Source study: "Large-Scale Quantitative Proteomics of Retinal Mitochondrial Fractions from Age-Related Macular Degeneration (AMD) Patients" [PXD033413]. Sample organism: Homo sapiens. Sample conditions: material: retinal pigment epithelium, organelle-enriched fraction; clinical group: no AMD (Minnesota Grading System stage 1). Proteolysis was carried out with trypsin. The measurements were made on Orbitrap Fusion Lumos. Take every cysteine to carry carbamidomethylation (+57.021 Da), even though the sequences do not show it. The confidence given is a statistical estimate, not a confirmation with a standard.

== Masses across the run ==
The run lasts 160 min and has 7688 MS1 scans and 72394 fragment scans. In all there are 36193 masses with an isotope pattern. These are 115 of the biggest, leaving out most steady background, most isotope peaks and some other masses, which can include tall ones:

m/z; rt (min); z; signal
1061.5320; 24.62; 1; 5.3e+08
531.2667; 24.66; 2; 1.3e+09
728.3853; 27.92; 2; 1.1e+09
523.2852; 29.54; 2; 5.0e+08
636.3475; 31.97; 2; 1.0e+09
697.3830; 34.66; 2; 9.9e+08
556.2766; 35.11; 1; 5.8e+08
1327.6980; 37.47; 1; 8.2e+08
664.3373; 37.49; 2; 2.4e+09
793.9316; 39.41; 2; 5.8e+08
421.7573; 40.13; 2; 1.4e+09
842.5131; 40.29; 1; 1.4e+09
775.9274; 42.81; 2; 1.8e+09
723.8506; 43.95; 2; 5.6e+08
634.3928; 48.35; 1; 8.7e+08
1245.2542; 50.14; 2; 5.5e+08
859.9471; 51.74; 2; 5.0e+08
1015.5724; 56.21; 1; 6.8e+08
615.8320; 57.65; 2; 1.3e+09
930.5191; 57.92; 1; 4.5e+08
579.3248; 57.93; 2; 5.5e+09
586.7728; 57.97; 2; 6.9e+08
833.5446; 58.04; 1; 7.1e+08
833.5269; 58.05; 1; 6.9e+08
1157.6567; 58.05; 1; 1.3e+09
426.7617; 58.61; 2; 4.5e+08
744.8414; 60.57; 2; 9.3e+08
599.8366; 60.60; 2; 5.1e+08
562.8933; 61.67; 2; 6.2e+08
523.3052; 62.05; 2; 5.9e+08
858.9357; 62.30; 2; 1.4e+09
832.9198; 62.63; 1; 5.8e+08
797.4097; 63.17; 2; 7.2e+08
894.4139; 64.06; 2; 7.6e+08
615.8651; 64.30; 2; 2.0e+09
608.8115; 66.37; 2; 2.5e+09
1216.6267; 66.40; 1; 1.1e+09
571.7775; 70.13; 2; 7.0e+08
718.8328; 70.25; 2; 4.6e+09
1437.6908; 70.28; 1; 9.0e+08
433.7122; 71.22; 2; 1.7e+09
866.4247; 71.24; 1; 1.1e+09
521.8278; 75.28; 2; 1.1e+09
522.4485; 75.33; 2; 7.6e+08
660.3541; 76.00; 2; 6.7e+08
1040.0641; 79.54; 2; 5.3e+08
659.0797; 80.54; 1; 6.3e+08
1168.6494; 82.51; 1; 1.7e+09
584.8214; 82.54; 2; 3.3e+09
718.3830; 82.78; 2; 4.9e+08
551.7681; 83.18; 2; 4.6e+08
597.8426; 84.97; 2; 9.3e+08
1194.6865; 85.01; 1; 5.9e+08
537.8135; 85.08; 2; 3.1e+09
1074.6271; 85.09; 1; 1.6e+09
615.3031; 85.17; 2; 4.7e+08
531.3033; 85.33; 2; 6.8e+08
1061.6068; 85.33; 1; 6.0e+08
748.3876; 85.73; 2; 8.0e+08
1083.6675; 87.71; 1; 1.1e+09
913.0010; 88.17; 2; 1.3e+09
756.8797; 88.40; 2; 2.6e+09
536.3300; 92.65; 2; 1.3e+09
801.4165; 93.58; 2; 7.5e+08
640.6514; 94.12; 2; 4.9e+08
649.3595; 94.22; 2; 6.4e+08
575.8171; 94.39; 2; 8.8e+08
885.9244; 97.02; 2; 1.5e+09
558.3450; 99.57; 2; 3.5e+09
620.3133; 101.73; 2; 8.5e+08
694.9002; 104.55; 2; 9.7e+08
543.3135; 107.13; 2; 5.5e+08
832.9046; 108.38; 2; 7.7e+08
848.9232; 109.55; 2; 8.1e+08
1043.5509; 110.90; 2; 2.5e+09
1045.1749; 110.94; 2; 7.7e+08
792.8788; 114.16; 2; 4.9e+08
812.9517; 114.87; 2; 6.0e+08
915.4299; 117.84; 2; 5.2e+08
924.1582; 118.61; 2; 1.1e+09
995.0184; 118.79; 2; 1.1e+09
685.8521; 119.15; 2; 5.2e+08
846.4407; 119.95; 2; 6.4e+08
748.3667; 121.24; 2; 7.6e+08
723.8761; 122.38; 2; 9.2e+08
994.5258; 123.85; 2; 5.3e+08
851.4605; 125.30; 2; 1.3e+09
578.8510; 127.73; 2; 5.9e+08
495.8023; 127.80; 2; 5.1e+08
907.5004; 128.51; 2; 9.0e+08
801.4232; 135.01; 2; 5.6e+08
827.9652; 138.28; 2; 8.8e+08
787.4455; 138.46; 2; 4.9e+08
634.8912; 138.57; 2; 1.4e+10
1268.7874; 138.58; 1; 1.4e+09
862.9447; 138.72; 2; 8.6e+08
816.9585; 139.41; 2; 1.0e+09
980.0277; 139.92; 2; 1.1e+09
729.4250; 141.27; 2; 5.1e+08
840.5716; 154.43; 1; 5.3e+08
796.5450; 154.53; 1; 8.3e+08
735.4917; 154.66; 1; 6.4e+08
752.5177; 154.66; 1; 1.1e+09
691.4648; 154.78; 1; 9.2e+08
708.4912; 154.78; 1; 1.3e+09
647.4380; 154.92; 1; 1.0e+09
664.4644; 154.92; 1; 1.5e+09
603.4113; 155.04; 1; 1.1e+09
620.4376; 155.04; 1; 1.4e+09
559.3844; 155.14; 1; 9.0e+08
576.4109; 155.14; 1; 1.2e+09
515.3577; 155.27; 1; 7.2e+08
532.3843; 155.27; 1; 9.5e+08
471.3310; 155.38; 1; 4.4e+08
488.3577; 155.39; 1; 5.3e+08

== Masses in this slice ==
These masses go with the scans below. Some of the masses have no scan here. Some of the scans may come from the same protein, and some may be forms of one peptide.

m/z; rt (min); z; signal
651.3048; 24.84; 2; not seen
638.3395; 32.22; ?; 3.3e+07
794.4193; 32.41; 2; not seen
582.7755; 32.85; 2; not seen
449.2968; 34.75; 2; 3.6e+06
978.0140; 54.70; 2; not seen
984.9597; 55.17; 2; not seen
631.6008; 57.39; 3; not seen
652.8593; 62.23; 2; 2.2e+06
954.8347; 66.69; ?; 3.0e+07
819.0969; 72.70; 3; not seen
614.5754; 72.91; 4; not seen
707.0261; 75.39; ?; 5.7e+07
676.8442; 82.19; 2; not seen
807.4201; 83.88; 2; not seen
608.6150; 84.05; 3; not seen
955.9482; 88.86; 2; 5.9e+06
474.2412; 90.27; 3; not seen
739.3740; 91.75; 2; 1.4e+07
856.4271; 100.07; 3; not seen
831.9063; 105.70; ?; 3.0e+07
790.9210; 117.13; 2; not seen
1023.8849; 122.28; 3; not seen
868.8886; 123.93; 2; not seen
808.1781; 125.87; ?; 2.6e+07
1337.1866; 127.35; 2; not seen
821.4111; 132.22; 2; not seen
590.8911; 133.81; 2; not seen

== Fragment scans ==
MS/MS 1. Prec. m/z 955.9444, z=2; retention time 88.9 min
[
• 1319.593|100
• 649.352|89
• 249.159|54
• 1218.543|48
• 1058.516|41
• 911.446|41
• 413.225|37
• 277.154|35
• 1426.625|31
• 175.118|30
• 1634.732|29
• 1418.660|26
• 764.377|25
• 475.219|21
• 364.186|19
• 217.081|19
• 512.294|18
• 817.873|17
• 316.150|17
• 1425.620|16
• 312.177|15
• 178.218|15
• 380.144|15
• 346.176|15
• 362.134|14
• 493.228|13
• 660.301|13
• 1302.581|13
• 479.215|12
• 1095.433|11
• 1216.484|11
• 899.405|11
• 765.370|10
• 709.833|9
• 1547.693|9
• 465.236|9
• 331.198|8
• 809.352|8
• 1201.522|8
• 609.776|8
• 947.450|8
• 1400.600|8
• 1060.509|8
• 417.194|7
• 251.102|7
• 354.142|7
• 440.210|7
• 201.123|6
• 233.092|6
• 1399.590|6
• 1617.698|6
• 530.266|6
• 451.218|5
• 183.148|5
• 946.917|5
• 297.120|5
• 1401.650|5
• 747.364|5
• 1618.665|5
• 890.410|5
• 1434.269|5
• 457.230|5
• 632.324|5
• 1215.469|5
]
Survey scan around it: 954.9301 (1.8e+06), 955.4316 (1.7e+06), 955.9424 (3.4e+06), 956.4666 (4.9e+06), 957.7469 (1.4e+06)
Proposed peptide: IYSEVTCFFDHVTHR
Confidence: 99%
Could also be: none in contention
Source protein: Alpha-mannosidase 2 (MAN2A1, Q16706)
Explained peaks:
175.118	y(1)
201.123	int. VT
217.081	int. SE
233.092	int. YS-H2O
249.159	a(2)
251.102	int. YS
277.154	b(2)
312.177	y(2)
316.150	int. SEV
346.176	b(3)-H2O
362.134	int. YSE-H2O
364.186	b(3)
380.144	int. YSE
413.225	y(3)
465.236	a(4)
475.219	b(4)-H2O
479.215	int. YSEV
493.228	b(4)
512.294	y(4)
609.776	y(9)++
632.324	y(5)-NH3
649.352	y(5)
660.301	y(10)++
709.833	y(11)++
764.377	y(6)
809.352	y(13)-NH3++
817.873	y(13)++
899.405	y(14)++
911.446	y(7)
1058.516	y(8)
1201.522	y(9)-NH3
1218.543	y(9)
1319.593	y(10)
1399.590	b(11)
1400.600	b(11) M+1
1418.660	y(11)
1547.693	y(12)
1617.698	y(13)-NH3
1634.732	y(13)

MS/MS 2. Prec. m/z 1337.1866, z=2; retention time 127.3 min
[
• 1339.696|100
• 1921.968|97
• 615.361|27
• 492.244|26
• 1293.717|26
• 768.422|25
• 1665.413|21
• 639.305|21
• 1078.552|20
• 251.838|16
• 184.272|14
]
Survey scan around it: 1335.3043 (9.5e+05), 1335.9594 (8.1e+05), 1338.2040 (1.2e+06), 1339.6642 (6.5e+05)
Proposed peptide: SGAYLFLPDGNAKPYVYTTPPFVR
Confidence: 90%
Could also be: none in contention
Source protein: Alpha-mannosidase 2 (MAN2A1, Q16706)
Explained peaks:
492.244	b(5)
615.361	y(5)
639.305	b(6)
1078.552	b(20)++
1339.696	y(11)
1921.968	y(17)

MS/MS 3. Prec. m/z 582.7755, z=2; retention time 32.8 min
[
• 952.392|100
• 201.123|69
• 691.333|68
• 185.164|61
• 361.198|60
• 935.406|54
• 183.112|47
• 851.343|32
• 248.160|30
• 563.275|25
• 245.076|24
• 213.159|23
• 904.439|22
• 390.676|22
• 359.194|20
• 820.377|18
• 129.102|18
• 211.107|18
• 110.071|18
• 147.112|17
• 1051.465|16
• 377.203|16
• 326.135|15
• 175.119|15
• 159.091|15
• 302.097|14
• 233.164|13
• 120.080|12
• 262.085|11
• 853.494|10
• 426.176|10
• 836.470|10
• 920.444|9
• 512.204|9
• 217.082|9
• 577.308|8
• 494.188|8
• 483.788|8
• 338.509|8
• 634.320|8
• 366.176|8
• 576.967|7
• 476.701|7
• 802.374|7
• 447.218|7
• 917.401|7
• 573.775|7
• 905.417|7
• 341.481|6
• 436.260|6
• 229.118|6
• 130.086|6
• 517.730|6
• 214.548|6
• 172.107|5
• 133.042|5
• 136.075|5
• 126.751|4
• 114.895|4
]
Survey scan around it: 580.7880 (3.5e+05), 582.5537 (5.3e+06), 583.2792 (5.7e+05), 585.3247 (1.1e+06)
Proposed peptide: IVTCQSDWR
Confidence: 99%
Could also be: none in contention
Source protein: Transmembrane protein 87A (TMEM87A, Q8NBN3)
Explained peaks:
133.042	imm. C(cam)
159.091	imm. W
175.119	y(1)
185.164	a(2)
213.159	b(2)
361.198	y(2)
426.176	y(6)++
476.701	y(7)++
573.775	precursor-H2O++
851.343	y(6)
952.392	y(7)
1051.465	y(8)
Another precursor seems to contribute: EVDEGAWETK, 2+, precursor 582.26. Ions: y(1) 147.112, b(2) 229.118, y(2) 248.160, y(3) 377.203, y(5) 634.320, y(7) 820.377, y(8) 935.406

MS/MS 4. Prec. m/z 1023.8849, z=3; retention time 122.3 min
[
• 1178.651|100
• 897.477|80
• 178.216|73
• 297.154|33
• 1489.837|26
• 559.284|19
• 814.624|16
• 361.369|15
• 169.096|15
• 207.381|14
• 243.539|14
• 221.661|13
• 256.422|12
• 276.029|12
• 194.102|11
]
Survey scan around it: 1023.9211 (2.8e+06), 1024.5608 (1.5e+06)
Proposed peptide: no peptide assigned

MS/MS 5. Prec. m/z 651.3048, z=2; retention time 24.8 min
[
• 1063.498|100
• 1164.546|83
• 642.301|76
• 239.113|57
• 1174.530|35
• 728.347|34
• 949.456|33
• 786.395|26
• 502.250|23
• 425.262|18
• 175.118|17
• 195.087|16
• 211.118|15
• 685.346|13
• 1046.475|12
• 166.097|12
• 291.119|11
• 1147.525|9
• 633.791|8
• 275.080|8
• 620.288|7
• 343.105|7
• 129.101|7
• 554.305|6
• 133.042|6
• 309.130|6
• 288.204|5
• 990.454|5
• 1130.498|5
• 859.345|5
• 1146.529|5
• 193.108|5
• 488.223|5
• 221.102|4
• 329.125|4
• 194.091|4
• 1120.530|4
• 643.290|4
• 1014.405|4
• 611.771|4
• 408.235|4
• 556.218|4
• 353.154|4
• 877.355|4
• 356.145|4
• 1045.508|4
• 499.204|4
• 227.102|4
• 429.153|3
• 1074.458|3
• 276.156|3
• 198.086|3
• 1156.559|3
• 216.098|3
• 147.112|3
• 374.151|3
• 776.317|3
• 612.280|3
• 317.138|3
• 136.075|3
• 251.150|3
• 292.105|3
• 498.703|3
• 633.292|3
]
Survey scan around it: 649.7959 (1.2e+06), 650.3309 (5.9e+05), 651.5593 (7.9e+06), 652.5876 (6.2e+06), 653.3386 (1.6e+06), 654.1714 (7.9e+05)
Proposed peptide: HTNYTMEHIR
Confidence: 99%
Could also be: none in contention
Source protein: Alpha-actinin-4 (ACTN4, O43707) (or a close relative)
Explained peaks:
136.075	imm. Y
175.118	y(1)
198.086	int. TN-H2O
211.118	a(2)
216.098	int. TN
221.102	b(2)-H2O
239.113	b(2)
251.150	int. HI
288.204	y(2)
353.154	b(3)
408.235	y(3)-NH3
425.262	y(3)
498.703	b(8)-H2O++
554.305	y(4)
642.301	precursor-H2O++
685.346	y(5)
786.395	y(6)
859.345	b(7)-H2O
877.355	b(7)
949.456	y(7)
1014.405	b(8)
1046.475	y(8)-NH3
1063.498	y(8)
1146.529	y(9)-H2O
1147.525	y(9)-NH3
1164.546	y(9)

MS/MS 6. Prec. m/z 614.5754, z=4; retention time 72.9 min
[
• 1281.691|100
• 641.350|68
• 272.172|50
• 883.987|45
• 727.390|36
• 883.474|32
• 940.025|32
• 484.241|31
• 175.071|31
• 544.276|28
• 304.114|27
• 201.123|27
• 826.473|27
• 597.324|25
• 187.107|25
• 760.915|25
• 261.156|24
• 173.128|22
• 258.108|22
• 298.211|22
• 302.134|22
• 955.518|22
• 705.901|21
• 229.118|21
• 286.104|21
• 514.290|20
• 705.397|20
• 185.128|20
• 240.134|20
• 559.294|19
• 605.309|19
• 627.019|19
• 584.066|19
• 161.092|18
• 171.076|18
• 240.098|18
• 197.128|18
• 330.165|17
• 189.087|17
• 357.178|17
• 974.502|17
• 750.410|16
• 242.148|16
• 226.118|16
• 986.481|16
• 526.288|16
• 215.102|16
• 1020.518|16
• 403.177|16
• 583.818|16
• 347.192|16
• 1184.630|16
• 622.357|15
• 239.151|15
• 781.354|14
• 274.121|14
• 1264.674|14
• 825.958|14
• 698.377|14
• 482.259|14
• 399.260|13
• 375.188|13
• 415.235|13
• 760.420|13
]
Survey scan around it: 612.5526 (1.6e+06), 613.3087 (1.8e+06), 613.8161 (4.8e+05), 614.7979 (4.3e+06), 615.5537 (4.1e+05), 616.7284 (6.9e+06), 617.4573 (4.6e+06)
Proposed peptide: SSTSDVLDIQKPPLSHQTFLNK
Confidence: 99%
Could also be: none in contention
Source protein: Tyrosine-protein phosphatase non-receptor type 13 (PTPN13, Q12923)
Explained peaks:
175.071	b(2)
258.108	b(3)-H2O
261.156	y(2)
286.104	int. TSD-H2O
302.134	int. SDV
304.114	int. TSD
357.178	int. DIQ
583.818	y(10)-H2O++
622.357	y(5)
627.019	y(16)+++
641.350	y(11)++
698.377	y(18)+++
705.397	y(12)++
705.901	y(12)++ M+1
727.390	y(19)+++
750.410	y(6)
760.420	y(13)-H2O++
760.915	y(13)-NH3++
825.958	y(14)++
883.474	y(15)++
940.025	y(16)++
974.502	y(8)
1184.630	y(10)
1264.674	y(11)-NH3
1281.691	y(11)

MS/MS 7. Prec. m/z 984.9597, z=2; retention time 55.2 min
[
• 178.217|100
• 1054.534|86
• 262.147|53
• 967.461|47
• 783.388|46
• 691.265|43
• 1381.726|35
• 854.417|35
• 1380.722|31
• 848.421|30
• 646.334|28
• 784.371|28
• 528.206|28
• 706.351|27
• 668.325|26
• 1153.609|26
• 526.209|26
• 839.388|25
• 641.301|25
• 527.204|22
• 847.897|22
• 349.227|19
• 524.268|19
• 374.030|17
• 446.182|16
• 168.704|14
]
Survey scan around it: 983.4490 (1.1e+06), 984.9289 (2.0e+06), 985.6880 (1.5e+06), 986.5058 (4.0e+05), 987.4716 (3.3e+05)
Proposed peptide: CGGPGCGGLVTVAHNAWQK
Confidence: 90%
Could also be: none in contention
Source protein: Laminin subunit beta-1 (LAMB1, P07942)
Explained peaks:
646.334	y(5)
783.388	y(6)
854.417	y(7)
1054.534	y(9)
1153.609	y(10)
1380.722	y(13)
1381.726	y(13) M+1

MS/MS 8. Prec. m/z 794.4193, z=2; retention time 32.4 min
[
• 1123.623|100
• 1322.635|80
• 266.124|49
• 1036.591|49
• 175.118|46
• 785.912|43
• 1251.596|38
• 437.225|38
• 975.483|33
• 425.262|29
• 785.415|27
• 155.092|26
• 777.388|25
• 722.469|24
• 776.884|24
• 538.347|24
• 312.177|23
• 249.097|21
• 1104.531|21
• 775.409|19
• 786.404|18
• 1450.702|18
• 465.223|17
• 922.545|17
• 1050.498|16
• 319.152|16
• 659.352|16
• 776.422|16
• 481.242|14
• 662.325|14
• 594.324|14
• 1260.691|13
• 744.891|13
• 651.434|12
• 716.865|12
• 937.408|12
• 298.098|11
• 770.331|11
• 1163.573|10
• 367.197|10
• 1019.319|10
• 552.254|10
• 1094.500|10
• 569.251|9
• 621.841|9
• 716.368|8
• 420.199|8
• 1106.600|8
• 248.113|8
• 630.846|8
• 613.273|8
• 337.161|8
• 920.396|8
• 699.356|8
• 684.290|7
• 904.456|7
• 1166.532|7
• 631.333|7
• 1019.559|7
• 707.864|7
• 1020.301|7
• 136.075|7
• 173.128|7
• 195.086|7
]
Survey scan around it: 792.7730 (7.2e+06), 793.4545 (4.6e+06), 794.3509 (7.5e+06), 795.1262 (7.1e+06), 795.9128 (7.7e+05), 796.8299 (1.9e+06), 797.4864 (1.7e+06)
Proposed peptide: VGNGHSNEAALILHR
Confidence: 99%
Could also be: none in contention
Source protein: Alpha-mannosidase 2 (MAN2A1, Q16706)
Explained peaks:
175.118	y(1)
195.086	int. GH
312.177	y(2)
425.262	y(3)
437.225	a(5)
465.223	b(5)
538.347	y(4)
552.254	b(6)
621.841	y(11)-H2O++
630.846	y(11)++
651.434	y(5)
659.352	y(12)++
707.864	y(13)-NH3++
716.368	y(13)++
716.865	y(13)++ M+1
722.469	y(6)
744.891	y(14)++
785.415	precursor-H2O++
785.912	precursor-NH3++
920.396	b(10)-NH3
922.545	y(8)
937.408	b(10)
1019.559	y(9)-NH3
1036.591	y(9)
1050.498	b(11)
1106.600	y(10)-NH3
1123.623	y(10)
1163.573	b(12)
1260.691	y(11)
Another precursor seems to contribute: HQAFEAELSANQSR, 2+, precursor 794.38. Ions: b(2) 266.124, b(3) 337.161, b(5) 613.273, y(6) 662.325, y(7) 775.409, y(9) 975.483, y(10) 1104.531, y(11) 1251.596, y(12) 1322.635, y(13) 1450.702

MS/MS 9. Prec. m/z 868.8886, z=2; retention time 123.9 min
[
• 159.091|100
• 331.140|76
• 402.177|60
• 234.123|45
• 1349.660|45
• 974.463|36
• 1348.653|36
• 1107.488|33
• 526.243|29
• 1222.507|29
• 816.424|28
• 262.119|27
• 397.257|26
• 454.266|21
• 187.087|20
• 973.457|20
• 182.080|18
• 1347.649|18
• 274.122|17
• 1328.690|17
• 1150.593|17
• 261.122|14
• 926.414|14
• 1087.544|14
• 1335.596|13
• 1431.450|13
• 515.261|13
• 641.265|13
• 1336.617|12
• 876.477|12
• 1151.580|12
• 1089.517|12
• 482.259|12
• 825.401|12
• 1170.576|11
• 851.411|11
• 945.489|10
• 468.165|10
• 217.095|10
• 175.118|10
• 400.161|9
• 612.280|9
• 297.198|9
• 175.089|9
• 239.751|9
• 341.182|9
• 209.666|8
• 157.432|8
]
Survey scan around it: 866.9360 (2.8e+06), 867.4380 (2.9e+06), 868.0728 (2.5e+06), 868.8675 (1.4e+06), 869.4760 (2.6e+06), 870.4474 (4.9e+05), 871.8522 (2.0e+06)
Proposed peptide: SGWAIDPFGHSPTMAY
Confidence: 90%
Could also be: none in contention
Source protein: Alpha-mannosidase 2 (MAN2A1, Q16706)
Explained peaks:
159.091	imm. W
182.080	y(1)
331.140	b(3)
402.177	b(4)
515.261	b(5)
612.280	b(6)-H2O
1107.488	y(10)
1222.507	y(11)
1335.596	y(12)

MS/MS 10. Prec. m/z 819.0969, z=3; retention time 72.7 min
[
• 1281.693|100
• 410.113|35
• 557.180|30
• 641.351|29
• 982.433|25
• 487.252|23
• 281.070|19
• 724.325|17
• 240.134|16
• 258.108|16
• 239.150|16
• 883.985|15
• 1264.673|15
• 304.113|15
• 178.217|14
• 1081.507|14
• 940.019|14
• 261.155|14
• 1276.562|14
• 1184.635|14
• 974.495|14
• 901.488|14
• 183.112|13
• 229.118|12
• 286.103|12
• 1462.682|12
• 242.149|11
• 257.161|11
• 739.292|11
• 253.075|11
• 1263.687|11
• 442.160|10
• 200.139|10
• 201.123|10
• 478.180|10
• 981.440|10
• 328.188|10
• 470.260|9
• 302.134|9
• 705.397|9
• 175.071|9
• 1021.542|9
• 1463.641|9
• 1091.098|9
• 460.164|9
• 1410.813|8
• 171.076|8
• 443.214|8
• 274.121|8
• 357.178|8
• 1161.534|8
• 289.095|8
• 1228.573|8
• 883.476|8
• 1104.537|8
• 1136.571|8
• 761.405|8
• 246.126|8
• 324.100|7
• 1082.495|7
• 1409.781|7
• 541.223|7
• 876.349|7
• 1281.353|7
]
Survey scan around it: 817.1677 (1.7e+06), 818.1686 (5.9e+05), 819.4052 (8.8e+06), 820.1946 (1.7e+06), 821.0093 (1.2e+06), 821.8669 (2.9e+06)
The same neutral mass as scan 6, at another charge and at about the same time. Shared peaks include that scan's y(2), y(8), y(10), y(11), y(11)++, y(12)++, y(15)++ and y(16)++.
Proposed peptide: SSTSDVLDIQKPPLSHQTFLNK
Confidence: 90%
Could also be: none in contention
Source protein: Tyrosine-protein phosphatase non-receptor type 13 (PTPN13, Q12923)
Explained peaks:
175.071	b(2)
258.108	b(3)-H2O
261.155	y(2)
286.103	int. TSD-H2O
302.134	int. SDV
304.113	int. TSD
328.188	int. DVL
357.178	int. DIQ
443.214	int. DVLD
460.164	b(5)-H2O
470.260	int. LDIQ
478.180	b(5)
641.351	y(11)++
705.397	y(12)++
883.476	y(15)++
883.985	y(15)++ M+1
940.019	y(16)++
974.495	y(8)
1184.635	y(10)
1263.687	y(11)-H2O
1264.673	y(11)-NH3
1281.693	y(11)
1409.781	y(12)

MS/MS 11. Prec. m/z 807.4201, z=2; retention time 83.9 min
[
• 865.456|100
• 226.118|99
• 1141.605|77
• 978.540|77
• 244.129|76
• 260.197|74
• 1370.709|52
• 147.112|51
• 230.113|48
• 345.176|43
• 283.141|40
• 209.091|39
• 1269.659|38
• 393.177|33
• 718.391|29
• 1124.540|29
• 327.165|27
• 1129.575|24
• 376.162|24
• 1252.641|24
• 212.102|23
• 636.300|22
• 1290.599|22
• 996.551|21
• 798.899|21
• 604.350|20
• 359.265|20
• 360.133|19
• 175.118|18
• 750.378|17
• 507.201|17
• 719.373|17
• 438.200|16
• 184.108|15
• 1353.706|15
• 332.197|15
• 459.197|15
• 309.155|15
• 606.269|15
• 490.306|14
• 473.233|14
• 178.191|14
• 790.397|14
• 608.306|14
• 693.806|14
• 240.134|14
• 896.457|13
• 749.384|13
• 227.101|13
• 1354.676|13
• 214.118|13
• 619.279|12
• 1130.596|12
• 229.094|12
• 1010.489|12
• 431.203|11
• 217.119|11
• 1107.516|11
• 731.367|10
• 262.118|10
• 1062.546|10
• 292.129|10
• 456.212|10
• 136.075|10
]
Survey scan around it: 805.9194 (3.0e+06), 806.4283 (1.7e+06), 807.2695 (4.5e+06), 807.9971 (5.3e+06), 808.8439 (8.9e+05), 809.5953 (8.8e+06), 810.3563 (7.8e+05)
Proposed peptide: DKTQYIFNNMVLK
Confidence: 99%
Could also be: none in contention
Source protein: Alpha-mannosidase 2 (MAN2A1, Q16706)
Explained peaks:
136.075	imm. Y
147.112	y(1)
212.102	int. TQ-H2O
226.118	b(2)-H2O
227.101	b(2)-NH3
229.094	int. NN
230.113	int. TQ
244.129	b(2)
260.197	y(2)
262.118	int. FN
292.129	int. QY
327.165	b(3)-H2O
345.176	b(3)
359.265	y(3)
360.133	int. NNM
376.162	int. FNN
393.177	int. TQY
456.212	b(4)-NH3
473.233	b(4)
490.306	y(4)
507.201	int. FNNM
604.350	y(5)
608.306	a(5)
619.279	b(5)-NH3
636.300	b(5)
718.391	y(6)
731.367	b(6)-H2O
749.384	b(6)
798.899	precursor-NH3++
865.456	y(7)
896.457	b(7)
978.540	y(8)
1010.489	b(8)
1107.516	b(9)-NH3
1124.540	b(9)
1141.605	y(9)
1252.641	y(10)-NH3
1269.659	y(10)
1370.709	y(11)

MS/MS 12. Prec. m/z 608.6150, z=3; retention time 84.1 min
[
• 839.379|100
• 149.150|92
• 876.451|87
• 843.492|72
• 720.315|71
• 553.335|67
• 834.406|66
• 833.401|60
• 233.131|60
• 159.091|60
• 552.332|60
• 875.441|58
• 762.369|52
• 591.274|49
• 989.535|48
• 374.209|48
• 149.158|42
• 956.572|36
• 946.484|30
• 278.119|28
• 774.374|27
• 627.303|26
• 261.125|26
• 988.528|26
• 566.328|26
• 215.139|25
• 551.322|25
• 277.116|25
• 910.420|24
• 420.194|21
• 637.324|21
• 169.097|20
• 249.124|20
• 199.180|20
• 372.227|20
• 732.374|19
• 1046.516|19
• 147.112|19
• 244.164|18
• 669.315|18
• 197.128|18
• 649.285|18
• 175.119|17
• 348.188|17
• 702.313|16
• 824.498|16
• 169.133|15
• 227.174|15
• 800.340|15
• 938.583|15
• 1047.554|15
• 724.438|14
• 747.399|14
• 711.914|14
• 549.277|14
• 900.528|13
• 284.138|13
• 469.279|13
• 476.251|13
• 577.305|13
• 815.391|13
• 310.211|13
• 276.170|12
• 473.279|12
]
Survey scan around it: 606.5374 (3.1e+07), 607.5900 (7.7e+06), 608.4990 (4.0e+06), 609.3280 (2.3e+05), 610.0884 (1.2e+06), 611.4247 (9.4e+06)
Proposed peptide: APWMAENLAPDHWER at M+1
Confidence: 99%
Could also be: none in contention
Source protein: Major histocompatibility complex class I-related protein 1 (MR1, Q95460)
Explained peaks:
159.091	imm. W
169.097	b(2)
175.119	y(1)
420.194	y(6)++
627.303	y(4)
669.315	y(11)++
800.340	b(7)
839.379	y(6)
910.420	y(7)

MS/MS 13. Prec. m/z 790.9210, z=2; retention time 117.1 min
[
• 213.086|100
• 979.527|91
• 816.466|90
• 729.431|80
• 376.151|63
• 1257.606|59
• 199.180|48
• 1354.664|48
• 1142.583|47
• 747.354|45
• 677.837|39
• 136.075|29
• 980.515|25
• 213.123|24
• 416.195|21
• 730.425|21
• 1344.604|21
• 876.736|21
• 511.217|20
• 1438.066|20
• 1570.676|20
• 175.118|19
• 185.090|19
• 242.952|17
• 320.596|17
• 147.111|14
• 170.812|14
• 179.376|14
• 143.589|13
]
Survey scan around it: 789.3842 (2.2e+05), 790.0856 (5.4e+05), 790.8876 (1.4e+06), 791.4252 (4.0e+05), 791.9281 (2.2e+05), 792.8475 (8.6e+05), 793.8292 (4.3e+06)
Proposed peptide: ILPDYYSPAMLGLK
Confidence: 99%
Could also be: none in contention
Source protein: Growth hormone-regulated TBC protein 1 (GRTP1, Q5TC63)
Explained peaks:
136.075	imm. Y
147.111	y(1)
185.090	int. SP
199.180	a(2)
213.086	int. PD
376.151	int. PDY
511.217	int. YYSP
677.837	y(12)++
729.431	y(7)
816.466	y(8)
979.527	y(9)
1142.583	y(10)
1257.606	y(11)
1354.664	y(12)

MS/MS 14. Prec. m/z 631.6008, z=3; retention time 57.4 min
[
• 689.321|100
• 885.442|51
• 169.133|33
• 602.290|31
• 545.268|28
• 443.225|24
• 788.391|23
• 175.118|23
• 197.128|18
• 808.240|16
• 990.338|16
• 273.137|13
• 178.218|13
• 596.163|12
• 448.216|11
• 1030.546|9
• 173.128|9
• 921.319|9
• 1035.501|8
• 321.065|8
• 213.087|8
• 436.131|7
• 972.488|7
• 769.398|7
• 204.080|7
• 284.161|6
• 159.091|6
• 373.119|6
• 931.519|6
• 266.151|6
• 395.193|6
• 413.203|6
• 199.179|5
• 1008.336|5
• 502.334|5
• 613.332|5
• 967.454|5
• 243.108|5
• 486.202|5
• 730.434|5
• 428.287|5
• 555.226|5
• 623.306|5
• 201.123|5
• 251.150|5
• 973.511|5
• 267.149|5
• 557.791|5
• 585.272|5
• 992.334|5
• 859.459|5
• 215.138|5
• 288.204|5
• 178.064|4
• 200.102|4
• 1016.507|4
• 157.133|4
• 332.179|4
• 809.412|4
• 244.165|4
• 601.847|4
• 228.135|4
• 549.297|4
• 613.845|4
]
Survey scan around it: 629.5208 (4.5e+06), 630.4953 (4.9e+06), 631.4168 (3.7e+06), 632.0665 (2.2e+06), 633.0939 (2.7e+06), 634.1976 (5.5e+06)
Proposed peptide: SGMCCPDLSPVSGPGTDR
Confidence: 99%
Could also be: none in contention
Source protein: 5,6-dihydroxyindole-2-carboxylic acid oxidase (TYRP1, P17643)
Explained peaks:
169.133	int. PV-CO
173.128	int. LS-CO
175.118	y(1)
197.128	int. PV
201.123	int. LS
213.087	int. PD
266.151	int. SPV-H2O
273.137	y(5)++
284.161	int. SPV
373.119	int. CPD
413.203	int. PDLS
436.131	b(4)
443.225	y(9)++
448.216	y(4)
486.202	int. CPDL
545.268	y(5)
585.272	y(6)-NH3
596.163	b(5)
602.290	y(6)
689.321	y(7)
788.391	y(8)
808.240	b(7)
885.442	y(9)
921.319	b(8)
972.488	y(10)
990.338	b(9)-H2O

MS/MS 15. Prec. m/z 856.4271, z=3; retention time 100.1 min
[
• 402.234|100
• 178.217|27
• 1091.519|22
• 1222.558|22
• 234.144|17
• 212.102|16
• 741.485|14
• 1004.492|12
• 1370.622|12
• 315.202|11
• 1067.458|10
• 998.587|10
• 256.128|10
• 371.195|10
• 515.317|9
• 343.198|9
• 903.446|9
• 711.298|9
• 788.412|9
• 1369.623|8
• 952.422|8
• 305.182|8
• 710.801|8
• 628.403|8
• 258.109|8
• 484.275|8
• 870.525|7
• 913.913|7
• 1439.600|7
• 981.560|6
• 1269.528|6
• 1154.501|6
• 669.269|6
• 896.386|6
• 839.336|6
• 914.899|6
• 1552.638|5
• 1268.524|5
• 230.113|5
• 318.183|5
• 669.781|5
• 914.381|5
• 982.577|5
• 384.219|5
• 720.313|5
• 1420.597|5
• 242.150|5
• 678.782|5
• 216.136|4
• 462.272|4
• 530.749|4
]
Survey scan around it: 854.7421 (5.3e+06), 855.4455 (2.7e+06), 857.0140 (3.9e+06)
Proposed peptide: NGPGFHNDIDSNSTIQEILIPASK
Confidence: 98%
Could also be: none in contention
Source protein: Far upstream element-binding protein 3 (FUBP3, Q96I24)
Explained peaks:
212.102	int. GPG
216.136	y(2)-H2O
230.113	int. QE-CO
234.144	y(2)
242.150	int. IQ
256.128	int. PAS
258.109	int. QE
305.182	y(3)
343.198	int. TIQ
371.195	int. IQE
384.219	y(4)-H2O
402.234	y(4)
484.275	int. IQEI
515.317	y(5)
628.403	y(6)
669.269	b(13)-H2O++
741.485	y(7)
839.336	b(8)
870.525	y(8)
952.422	b(9)
981.560	y(9)-NH3
998.587	y(9)
1067.458	b(10)
1268.524	b(12)
1269.528	b(12) M+1

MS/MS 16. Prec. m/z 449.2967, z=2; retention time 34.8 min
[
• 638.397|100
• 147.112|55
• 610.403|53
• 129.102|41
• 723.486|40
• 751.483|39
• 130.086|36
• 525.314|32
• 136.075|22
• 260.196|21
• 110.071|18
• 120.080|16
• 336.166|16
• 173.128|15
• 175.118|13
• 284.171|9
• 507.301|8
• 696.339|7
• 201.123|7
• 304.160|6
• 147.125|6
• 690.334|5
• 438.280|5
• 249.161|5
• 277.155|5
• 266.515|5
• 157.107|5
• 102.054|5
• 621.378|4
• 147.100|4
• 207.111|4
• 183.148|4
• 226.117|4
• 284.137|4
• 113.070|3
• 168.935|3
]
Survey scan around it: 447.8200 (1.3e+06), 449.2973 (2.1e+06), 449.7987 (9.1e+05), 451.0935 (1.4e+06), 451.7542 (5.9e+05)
Proposed peptide: RPLASIIK
Confidence: 99%
Could also be: none in contention
Source protein: Engulfment and cell motility protein 2 (ELMO2, Q96JJ3)
Explained peaks:
129.102	y(1)-H2O
130.086	y(1)-NH3
147.112	y(1)
173.128	int. SI-CO
201.123	int. SI
260.196	y(2)
438.280	b(4)
507.301	b(5)-H2O
525.314	b(5)
610.403	a(6)
638.397	b(6)
723.486	a(7)
751.483	b(7)

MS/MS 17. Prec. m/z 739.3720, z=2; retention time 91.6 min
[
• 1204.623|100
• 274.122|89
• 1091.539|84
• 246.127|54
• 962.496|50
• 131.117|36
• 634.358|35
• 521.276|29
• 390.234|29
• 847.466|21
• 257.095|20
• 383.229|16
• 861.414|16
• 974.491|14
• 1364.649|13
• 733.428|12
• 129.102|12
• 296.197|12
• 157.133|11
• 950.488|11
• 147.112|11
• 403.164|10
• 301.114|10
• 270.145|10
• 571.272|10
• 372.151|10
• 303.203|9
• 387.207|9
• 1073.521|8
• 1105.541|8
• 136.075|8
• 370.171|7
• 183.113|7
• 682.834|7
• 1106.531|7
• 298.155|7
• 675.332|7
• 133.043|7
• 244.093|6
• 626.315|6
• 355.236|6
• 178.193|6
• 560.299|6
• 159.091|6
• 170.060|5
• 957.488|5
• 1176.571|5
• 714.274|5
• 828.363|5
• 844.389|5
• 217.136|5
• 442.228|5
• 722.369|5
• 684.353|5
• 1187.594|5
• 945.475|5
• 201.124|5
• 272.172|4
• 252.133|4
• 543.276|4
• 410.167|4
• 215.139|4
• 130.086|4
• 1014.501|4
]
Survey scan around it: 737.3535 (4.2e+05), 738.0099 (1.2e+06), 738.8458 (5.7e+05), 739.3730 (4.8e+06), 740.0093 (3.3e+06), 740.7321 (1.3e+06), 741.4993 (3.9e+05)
Proposed peptide: ICLEDNVLMSGVK
Confidence: 99%
Could also be: none in contention
Source protein: Protein FAM3C (FAM3C, Q92520)
Explained peaks:
129.102	y(1)-H2O
130.086	y(1)-NH3
133.043	imm. C(cam)
147.112	y(1)
246.127	a(2)
274.122	b(2)
303.203	y(3)
387.207	b(3)
390.234	y(4)
403.164	int. CLE
442.228	int. DNVL
521.276	y(5)
634.358	y(6)
682.834	y(12)++
733.428	y(7)
844.389	b(7)
847.466	y(8)
945.475	y(9)-NH3
962.496	y(9)
1073.521	y(10)-H2O
1091.539	y(10)
1187.594	y(11)-NH3
1204.623	y(11)
1364.649	y(12)

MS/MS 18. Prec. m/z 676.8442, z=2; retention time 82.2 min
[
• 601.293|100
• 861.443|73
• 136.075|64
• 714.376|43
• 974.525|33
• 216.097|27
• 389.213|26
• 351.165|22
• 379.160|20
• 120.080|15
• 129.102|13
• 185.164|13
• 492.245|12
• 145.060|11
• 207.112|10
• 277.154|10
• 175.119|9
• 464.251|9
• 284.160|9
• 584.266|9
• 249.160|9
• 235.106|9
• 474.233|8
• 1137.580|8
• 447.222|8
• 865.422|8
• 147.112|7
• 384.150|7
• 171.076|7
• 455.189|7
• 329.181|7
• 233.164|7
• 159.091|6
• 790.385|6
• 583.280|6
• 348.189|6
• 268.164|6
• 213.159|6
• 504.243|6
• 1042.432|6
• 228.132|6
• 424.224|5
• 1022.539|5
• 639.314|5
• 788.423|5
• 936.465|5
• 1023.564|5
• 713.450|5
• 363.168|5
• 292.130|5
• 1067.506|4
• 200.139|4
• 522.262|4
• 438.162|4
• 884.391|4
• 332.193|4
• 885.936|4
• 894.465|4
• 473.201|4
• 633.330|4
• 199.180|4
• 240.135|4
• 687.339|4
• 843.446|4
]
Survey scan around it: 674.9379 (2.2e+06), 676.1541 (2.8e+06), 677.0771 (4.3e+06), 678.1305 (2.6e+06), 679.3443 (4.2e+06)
Relative to scan 2, this peptide measures about 1320.68 Da lighter. Shared peaks include that scan's b(5) and b(6). Moved by the same mass: that scan's y(17) to 601.293 (y(6) here).
Proposed peptide: SGAYLFLPDGNAK
Confidence: 99%
Could also be: none in contention
Source protein: Alpha-mannosidase 2 (MAN2A1, Q16706)
Explained peaks:
120.080	imm. F
129.102	y(1)-H2O
136.075	imm. Y
145.060	b(2)
147.112	y(1)
200.139	y(2)-H2O
207.112	int. AY-CO
216.097	b(3)
235.106	int. AY
249.160	int. YL-CO
277.154	int. YL
292.130	int. GAY
332.193	y(3)
348.189	int. AYL
351.165	a(4)
379.160	b(4)
384.150	int. PDGN
389.213	y(4)
424.224	int. YLF
455.189	int. PDGNA
464.251	a(5)
474.233	b(5)-H2O
492.245	b(5)
504.243	y(5)
583.280	y(6)-H2O
584.266	y(6)-NH3
601.293	y(6)
633.330	y(12)++
639.314	b(6)
714.376	y(7)
843.446	y(8)-H2O
861.443	y(8)
974.525	y(9)
1137.580	y(10)

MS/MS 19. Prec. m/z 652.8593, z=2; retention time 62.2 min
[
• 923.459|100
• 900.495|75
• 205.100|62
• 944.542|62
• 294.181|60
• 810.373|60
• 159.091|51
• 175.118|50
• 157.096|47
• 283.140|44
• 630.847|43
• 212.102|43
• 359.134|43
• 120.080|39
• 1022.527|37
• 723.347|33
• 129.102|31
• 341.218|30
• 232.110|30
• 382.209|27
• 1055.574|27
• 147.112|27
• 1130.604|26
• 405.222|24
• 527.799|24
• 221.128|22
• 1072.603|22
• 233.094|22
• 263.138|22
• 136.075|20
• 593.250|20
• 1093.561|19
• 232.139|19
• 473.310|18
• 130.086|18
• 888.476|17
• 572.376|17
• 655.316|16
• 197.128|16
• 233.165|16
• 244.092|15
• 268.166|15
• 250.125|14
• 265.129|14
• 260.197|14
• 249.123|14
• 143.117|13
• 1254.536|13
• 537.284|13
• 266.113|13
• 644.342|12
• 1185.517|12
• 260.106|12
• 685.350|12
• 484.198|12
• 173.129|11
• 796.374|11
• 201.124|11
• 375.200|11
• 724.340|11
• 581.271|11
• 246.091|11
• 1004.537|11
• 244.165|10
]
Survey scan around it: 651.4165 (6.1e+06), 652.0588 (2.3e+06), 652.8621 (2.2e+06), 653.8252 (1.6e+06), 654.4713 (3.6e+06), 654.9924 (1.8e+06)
Proposed peptide: TFRPAAMLIER
Confidence: 98%
Could also be: none in contention
Source protein: Laminin subunit beta-1 (LAMB1, P07942)
Explained peaks:
120.080	imm. F
175.118	y(1)
221.128	a(2)
249.123	b(2)
405.222	b(3)
644.342	b(6)
888.476	b(8)
900.495	y(8)
1130.604	b(10)
Another precursor seems to contribute: NPAVLSAASFDGR, 2+, precursor 652.83. Ions: b(2) 212.102, y(2) 232.139, b(3) 283.140, b(4) 382.209, y(8) 810.373, y(9) 923.459, y(10) 1022.527, y(11) 1093.561

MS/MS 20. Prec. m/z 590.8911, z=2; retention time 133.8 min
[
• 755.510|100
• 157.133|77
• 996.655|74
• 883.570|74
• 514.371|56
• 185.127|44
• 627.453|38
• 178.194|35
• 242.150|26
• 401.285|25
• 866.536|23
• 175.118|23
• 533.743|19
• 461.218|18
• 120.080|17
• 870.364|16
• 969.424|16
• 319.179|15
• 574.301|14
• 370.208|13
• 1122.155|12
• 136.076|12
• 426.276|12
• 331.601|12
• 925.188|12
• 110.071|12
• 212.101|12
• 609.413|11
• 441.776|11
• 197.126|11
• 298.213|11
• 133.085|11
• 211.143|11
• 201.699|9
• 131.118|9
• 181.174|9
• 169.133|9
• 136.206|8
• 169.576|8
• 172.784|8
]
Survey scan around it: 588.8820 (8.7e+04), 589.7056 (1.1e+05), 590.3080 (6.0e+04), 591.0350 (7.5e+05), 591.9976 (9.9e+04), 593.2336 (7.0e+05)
Proposed peptide: AILQQILLLR
Confidence: 99%
Could also be: none in contention
Source protein: TBC1 domain family member 1 (TBC1D1, Q86TI0)
Explained peaks:
157.133	a(2)
175.118	y(1)
185.127	b(2)
242.150	int. LQ
298.213	b(3)
370.208	int. LQQ
401.285	y(3)
514.371	y(4)
627.453	y(5)
755.510	y(6)
866.536	y(7)-NH3
883.570	y(7)
996.655	y(8)

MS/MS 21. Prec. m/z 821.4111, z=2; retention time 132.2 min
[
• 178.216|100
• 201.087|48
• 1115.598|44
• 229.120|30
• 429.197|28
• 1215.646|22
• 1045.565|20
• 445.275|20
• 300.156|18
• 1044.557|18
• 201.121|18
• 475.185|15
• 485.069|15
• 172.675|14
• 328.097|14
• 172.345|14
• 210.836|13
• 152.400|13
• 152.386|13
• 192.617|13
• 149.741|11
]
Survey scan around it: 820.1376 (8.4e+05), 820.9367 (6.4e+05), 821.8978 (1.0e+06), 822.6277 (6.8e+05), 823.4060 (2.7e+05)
Proposed peptide: no confident match
Seems to contain ions of: AEVEVADELLENLAK, 2+, precursor 821.93. Ions: b(2) 201.087, b(3) 300.156, b(4) 429.197, y(4) 445.275, y(9) 1044.557, y(10) 1115.598

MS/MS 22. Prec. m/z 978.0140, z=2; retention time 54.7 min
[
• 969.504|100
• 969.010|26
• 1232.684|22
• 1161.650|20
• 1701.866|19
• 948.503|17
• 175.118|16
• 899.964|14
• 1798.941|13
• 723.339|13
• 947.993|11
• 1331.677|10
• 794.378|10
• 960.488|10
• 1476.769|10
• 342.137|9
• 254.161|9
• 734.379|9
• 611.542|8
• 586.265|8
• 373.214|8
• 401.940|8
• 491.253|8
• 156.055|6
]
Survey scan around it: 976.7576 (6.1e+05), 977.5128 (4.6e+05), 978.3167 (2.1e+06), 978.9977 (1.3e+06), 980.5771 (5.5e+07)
Proposed peptide: RPPENEAPPVPFLHAQR
Confidence: 90%
Could also be: none in contention
Source protein: GPI-anchor transamidase component PIGT (PIGT, Q969N2)
Explained peaks:
175.118	y(1)
254.161	b(2)
723.339	b(6)
794.378	b(7)
899.964	y(16)++
969.010	precursor-H2O++
969.504	precursor-NH3++
1161.650	y(10)
1232.684	y(11)
1331.677	b(12)
1701.866	y(15)

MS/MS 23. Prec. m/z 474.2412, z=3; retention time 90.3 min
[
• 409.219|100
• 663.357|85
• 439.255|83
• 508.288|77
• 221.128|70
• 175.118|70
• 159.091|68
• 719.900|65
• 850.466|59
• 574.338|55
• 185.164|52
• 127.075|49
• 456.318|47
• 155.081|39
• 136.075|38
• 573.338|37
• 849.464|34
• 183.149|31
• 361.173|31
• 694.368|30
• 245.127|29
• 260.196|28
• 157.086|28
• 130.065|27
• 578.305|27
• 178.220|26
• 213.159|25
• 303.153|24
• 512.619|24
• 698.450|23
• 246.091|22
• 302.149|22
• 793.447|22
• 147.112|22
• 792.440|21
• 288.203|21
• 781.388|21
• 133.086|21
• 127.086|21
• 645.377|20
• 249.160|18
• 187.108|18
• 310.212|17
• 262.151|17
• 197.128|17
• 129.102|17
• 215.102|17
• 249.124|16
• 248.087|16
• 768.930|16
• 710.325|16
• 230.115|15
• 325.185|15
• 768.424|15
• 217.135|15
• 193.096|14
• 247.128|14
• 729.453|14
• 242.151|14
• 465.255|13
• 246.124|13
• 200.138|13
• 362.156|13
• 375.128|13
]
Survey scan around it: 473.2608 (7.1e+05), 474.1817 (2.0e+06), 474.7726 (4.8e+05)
Proposed peptide: LGHNAFSWVFSR
Confidence: 99%
Could also be: none in contention
Source protein: B box and SPRY domain-containing protein (BSPRY, Q5W0U4)
Explained peaks:
159.091	imm. W
175.118	y(1)
245.127	y(2)-NH3
247.128	b(5)++
262.151	y(2)
409.219	y(3)
508.288	y(4)
694.368	y(5)
710.325	b(7)-NH3

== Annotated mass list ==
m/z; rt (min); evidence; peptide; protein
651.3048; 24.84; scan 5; HTNYTMEHIR; ACTN4 (or a close relative)
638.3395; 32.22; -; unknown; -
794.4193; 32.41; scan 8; VGNGHSNEAALILHR; MAN2A1
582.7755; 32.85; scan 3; IVTCQSDWR; TMEM87A
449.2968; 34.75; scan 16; RPLASIIK; ELMO2
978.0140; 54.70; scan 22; RPPENEAPPVPFLHAQR; PIGT
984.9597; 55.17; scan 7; CGGPGCGGLVTVAHNAWQK; LAMB1
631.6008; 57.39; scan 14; SGMCCPDLSPVSGPGTDR; TYRP1
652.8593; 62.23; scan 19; TFRPAAMLIER; LAMB1
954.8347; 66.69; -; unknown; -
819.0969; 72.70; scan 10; SSTSDVLDIQKPPLSHQTFLNK; PTPN13
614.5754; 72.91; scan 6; SSTSDVLDIQKPPLSHQTFLNK; PTPN13
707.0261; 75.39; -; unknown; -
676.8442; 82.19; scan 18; SGAYLFLPDGNAK; MAN2A1
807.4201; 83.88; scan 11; DKTQYIFNNMVLK; MAN2A1
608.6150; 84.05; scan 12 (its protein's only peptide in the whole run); APWMAENLAPDHWER at M+1; MR1 (rests on one peptide)
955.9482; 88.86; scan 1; IYSEVTCFFDHVTHR; MAN2A1
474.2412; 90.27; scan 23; LGHNAFSWVFSR; BSPRY
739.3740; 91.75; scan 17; ICLEDNVLMSGVK; FAM3C
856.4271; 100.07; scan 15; NGPGFHNDIDSNSTIQEILIPASK; FUBP3
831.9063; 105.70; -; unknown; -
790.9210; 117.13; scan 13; ILPDYYSPAMLGLK; GRTP1
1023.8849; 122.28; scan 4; unknown; -
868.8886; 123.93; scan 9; SGWAIDPFGHSPTMAY; MAN2A1
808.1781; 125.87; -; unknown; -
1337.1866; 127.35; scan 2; SGAYLFLPDGNAKPYVYTTPPFVR; MAN2A1
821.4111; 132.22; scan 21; unknown; -
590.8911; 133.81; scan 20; AILQQILLLR; TBC1D1

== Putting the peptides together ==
- Scans 1, 2, 8, 9, 11 and 18: 6 peptides of Alpha-mannosidase 2 (MAN2A1, Q16706). These scans cover residues 190-202, 284-299, 805-828, 834-848 and 1058-1072 of its 1144 residues.
- Scans 7 and 19: 2 peptides of Laminin subunit beta-1 (LAMB1, P07942). These scans cover residues 142-152 and 1425-1443 of its 1786 residues.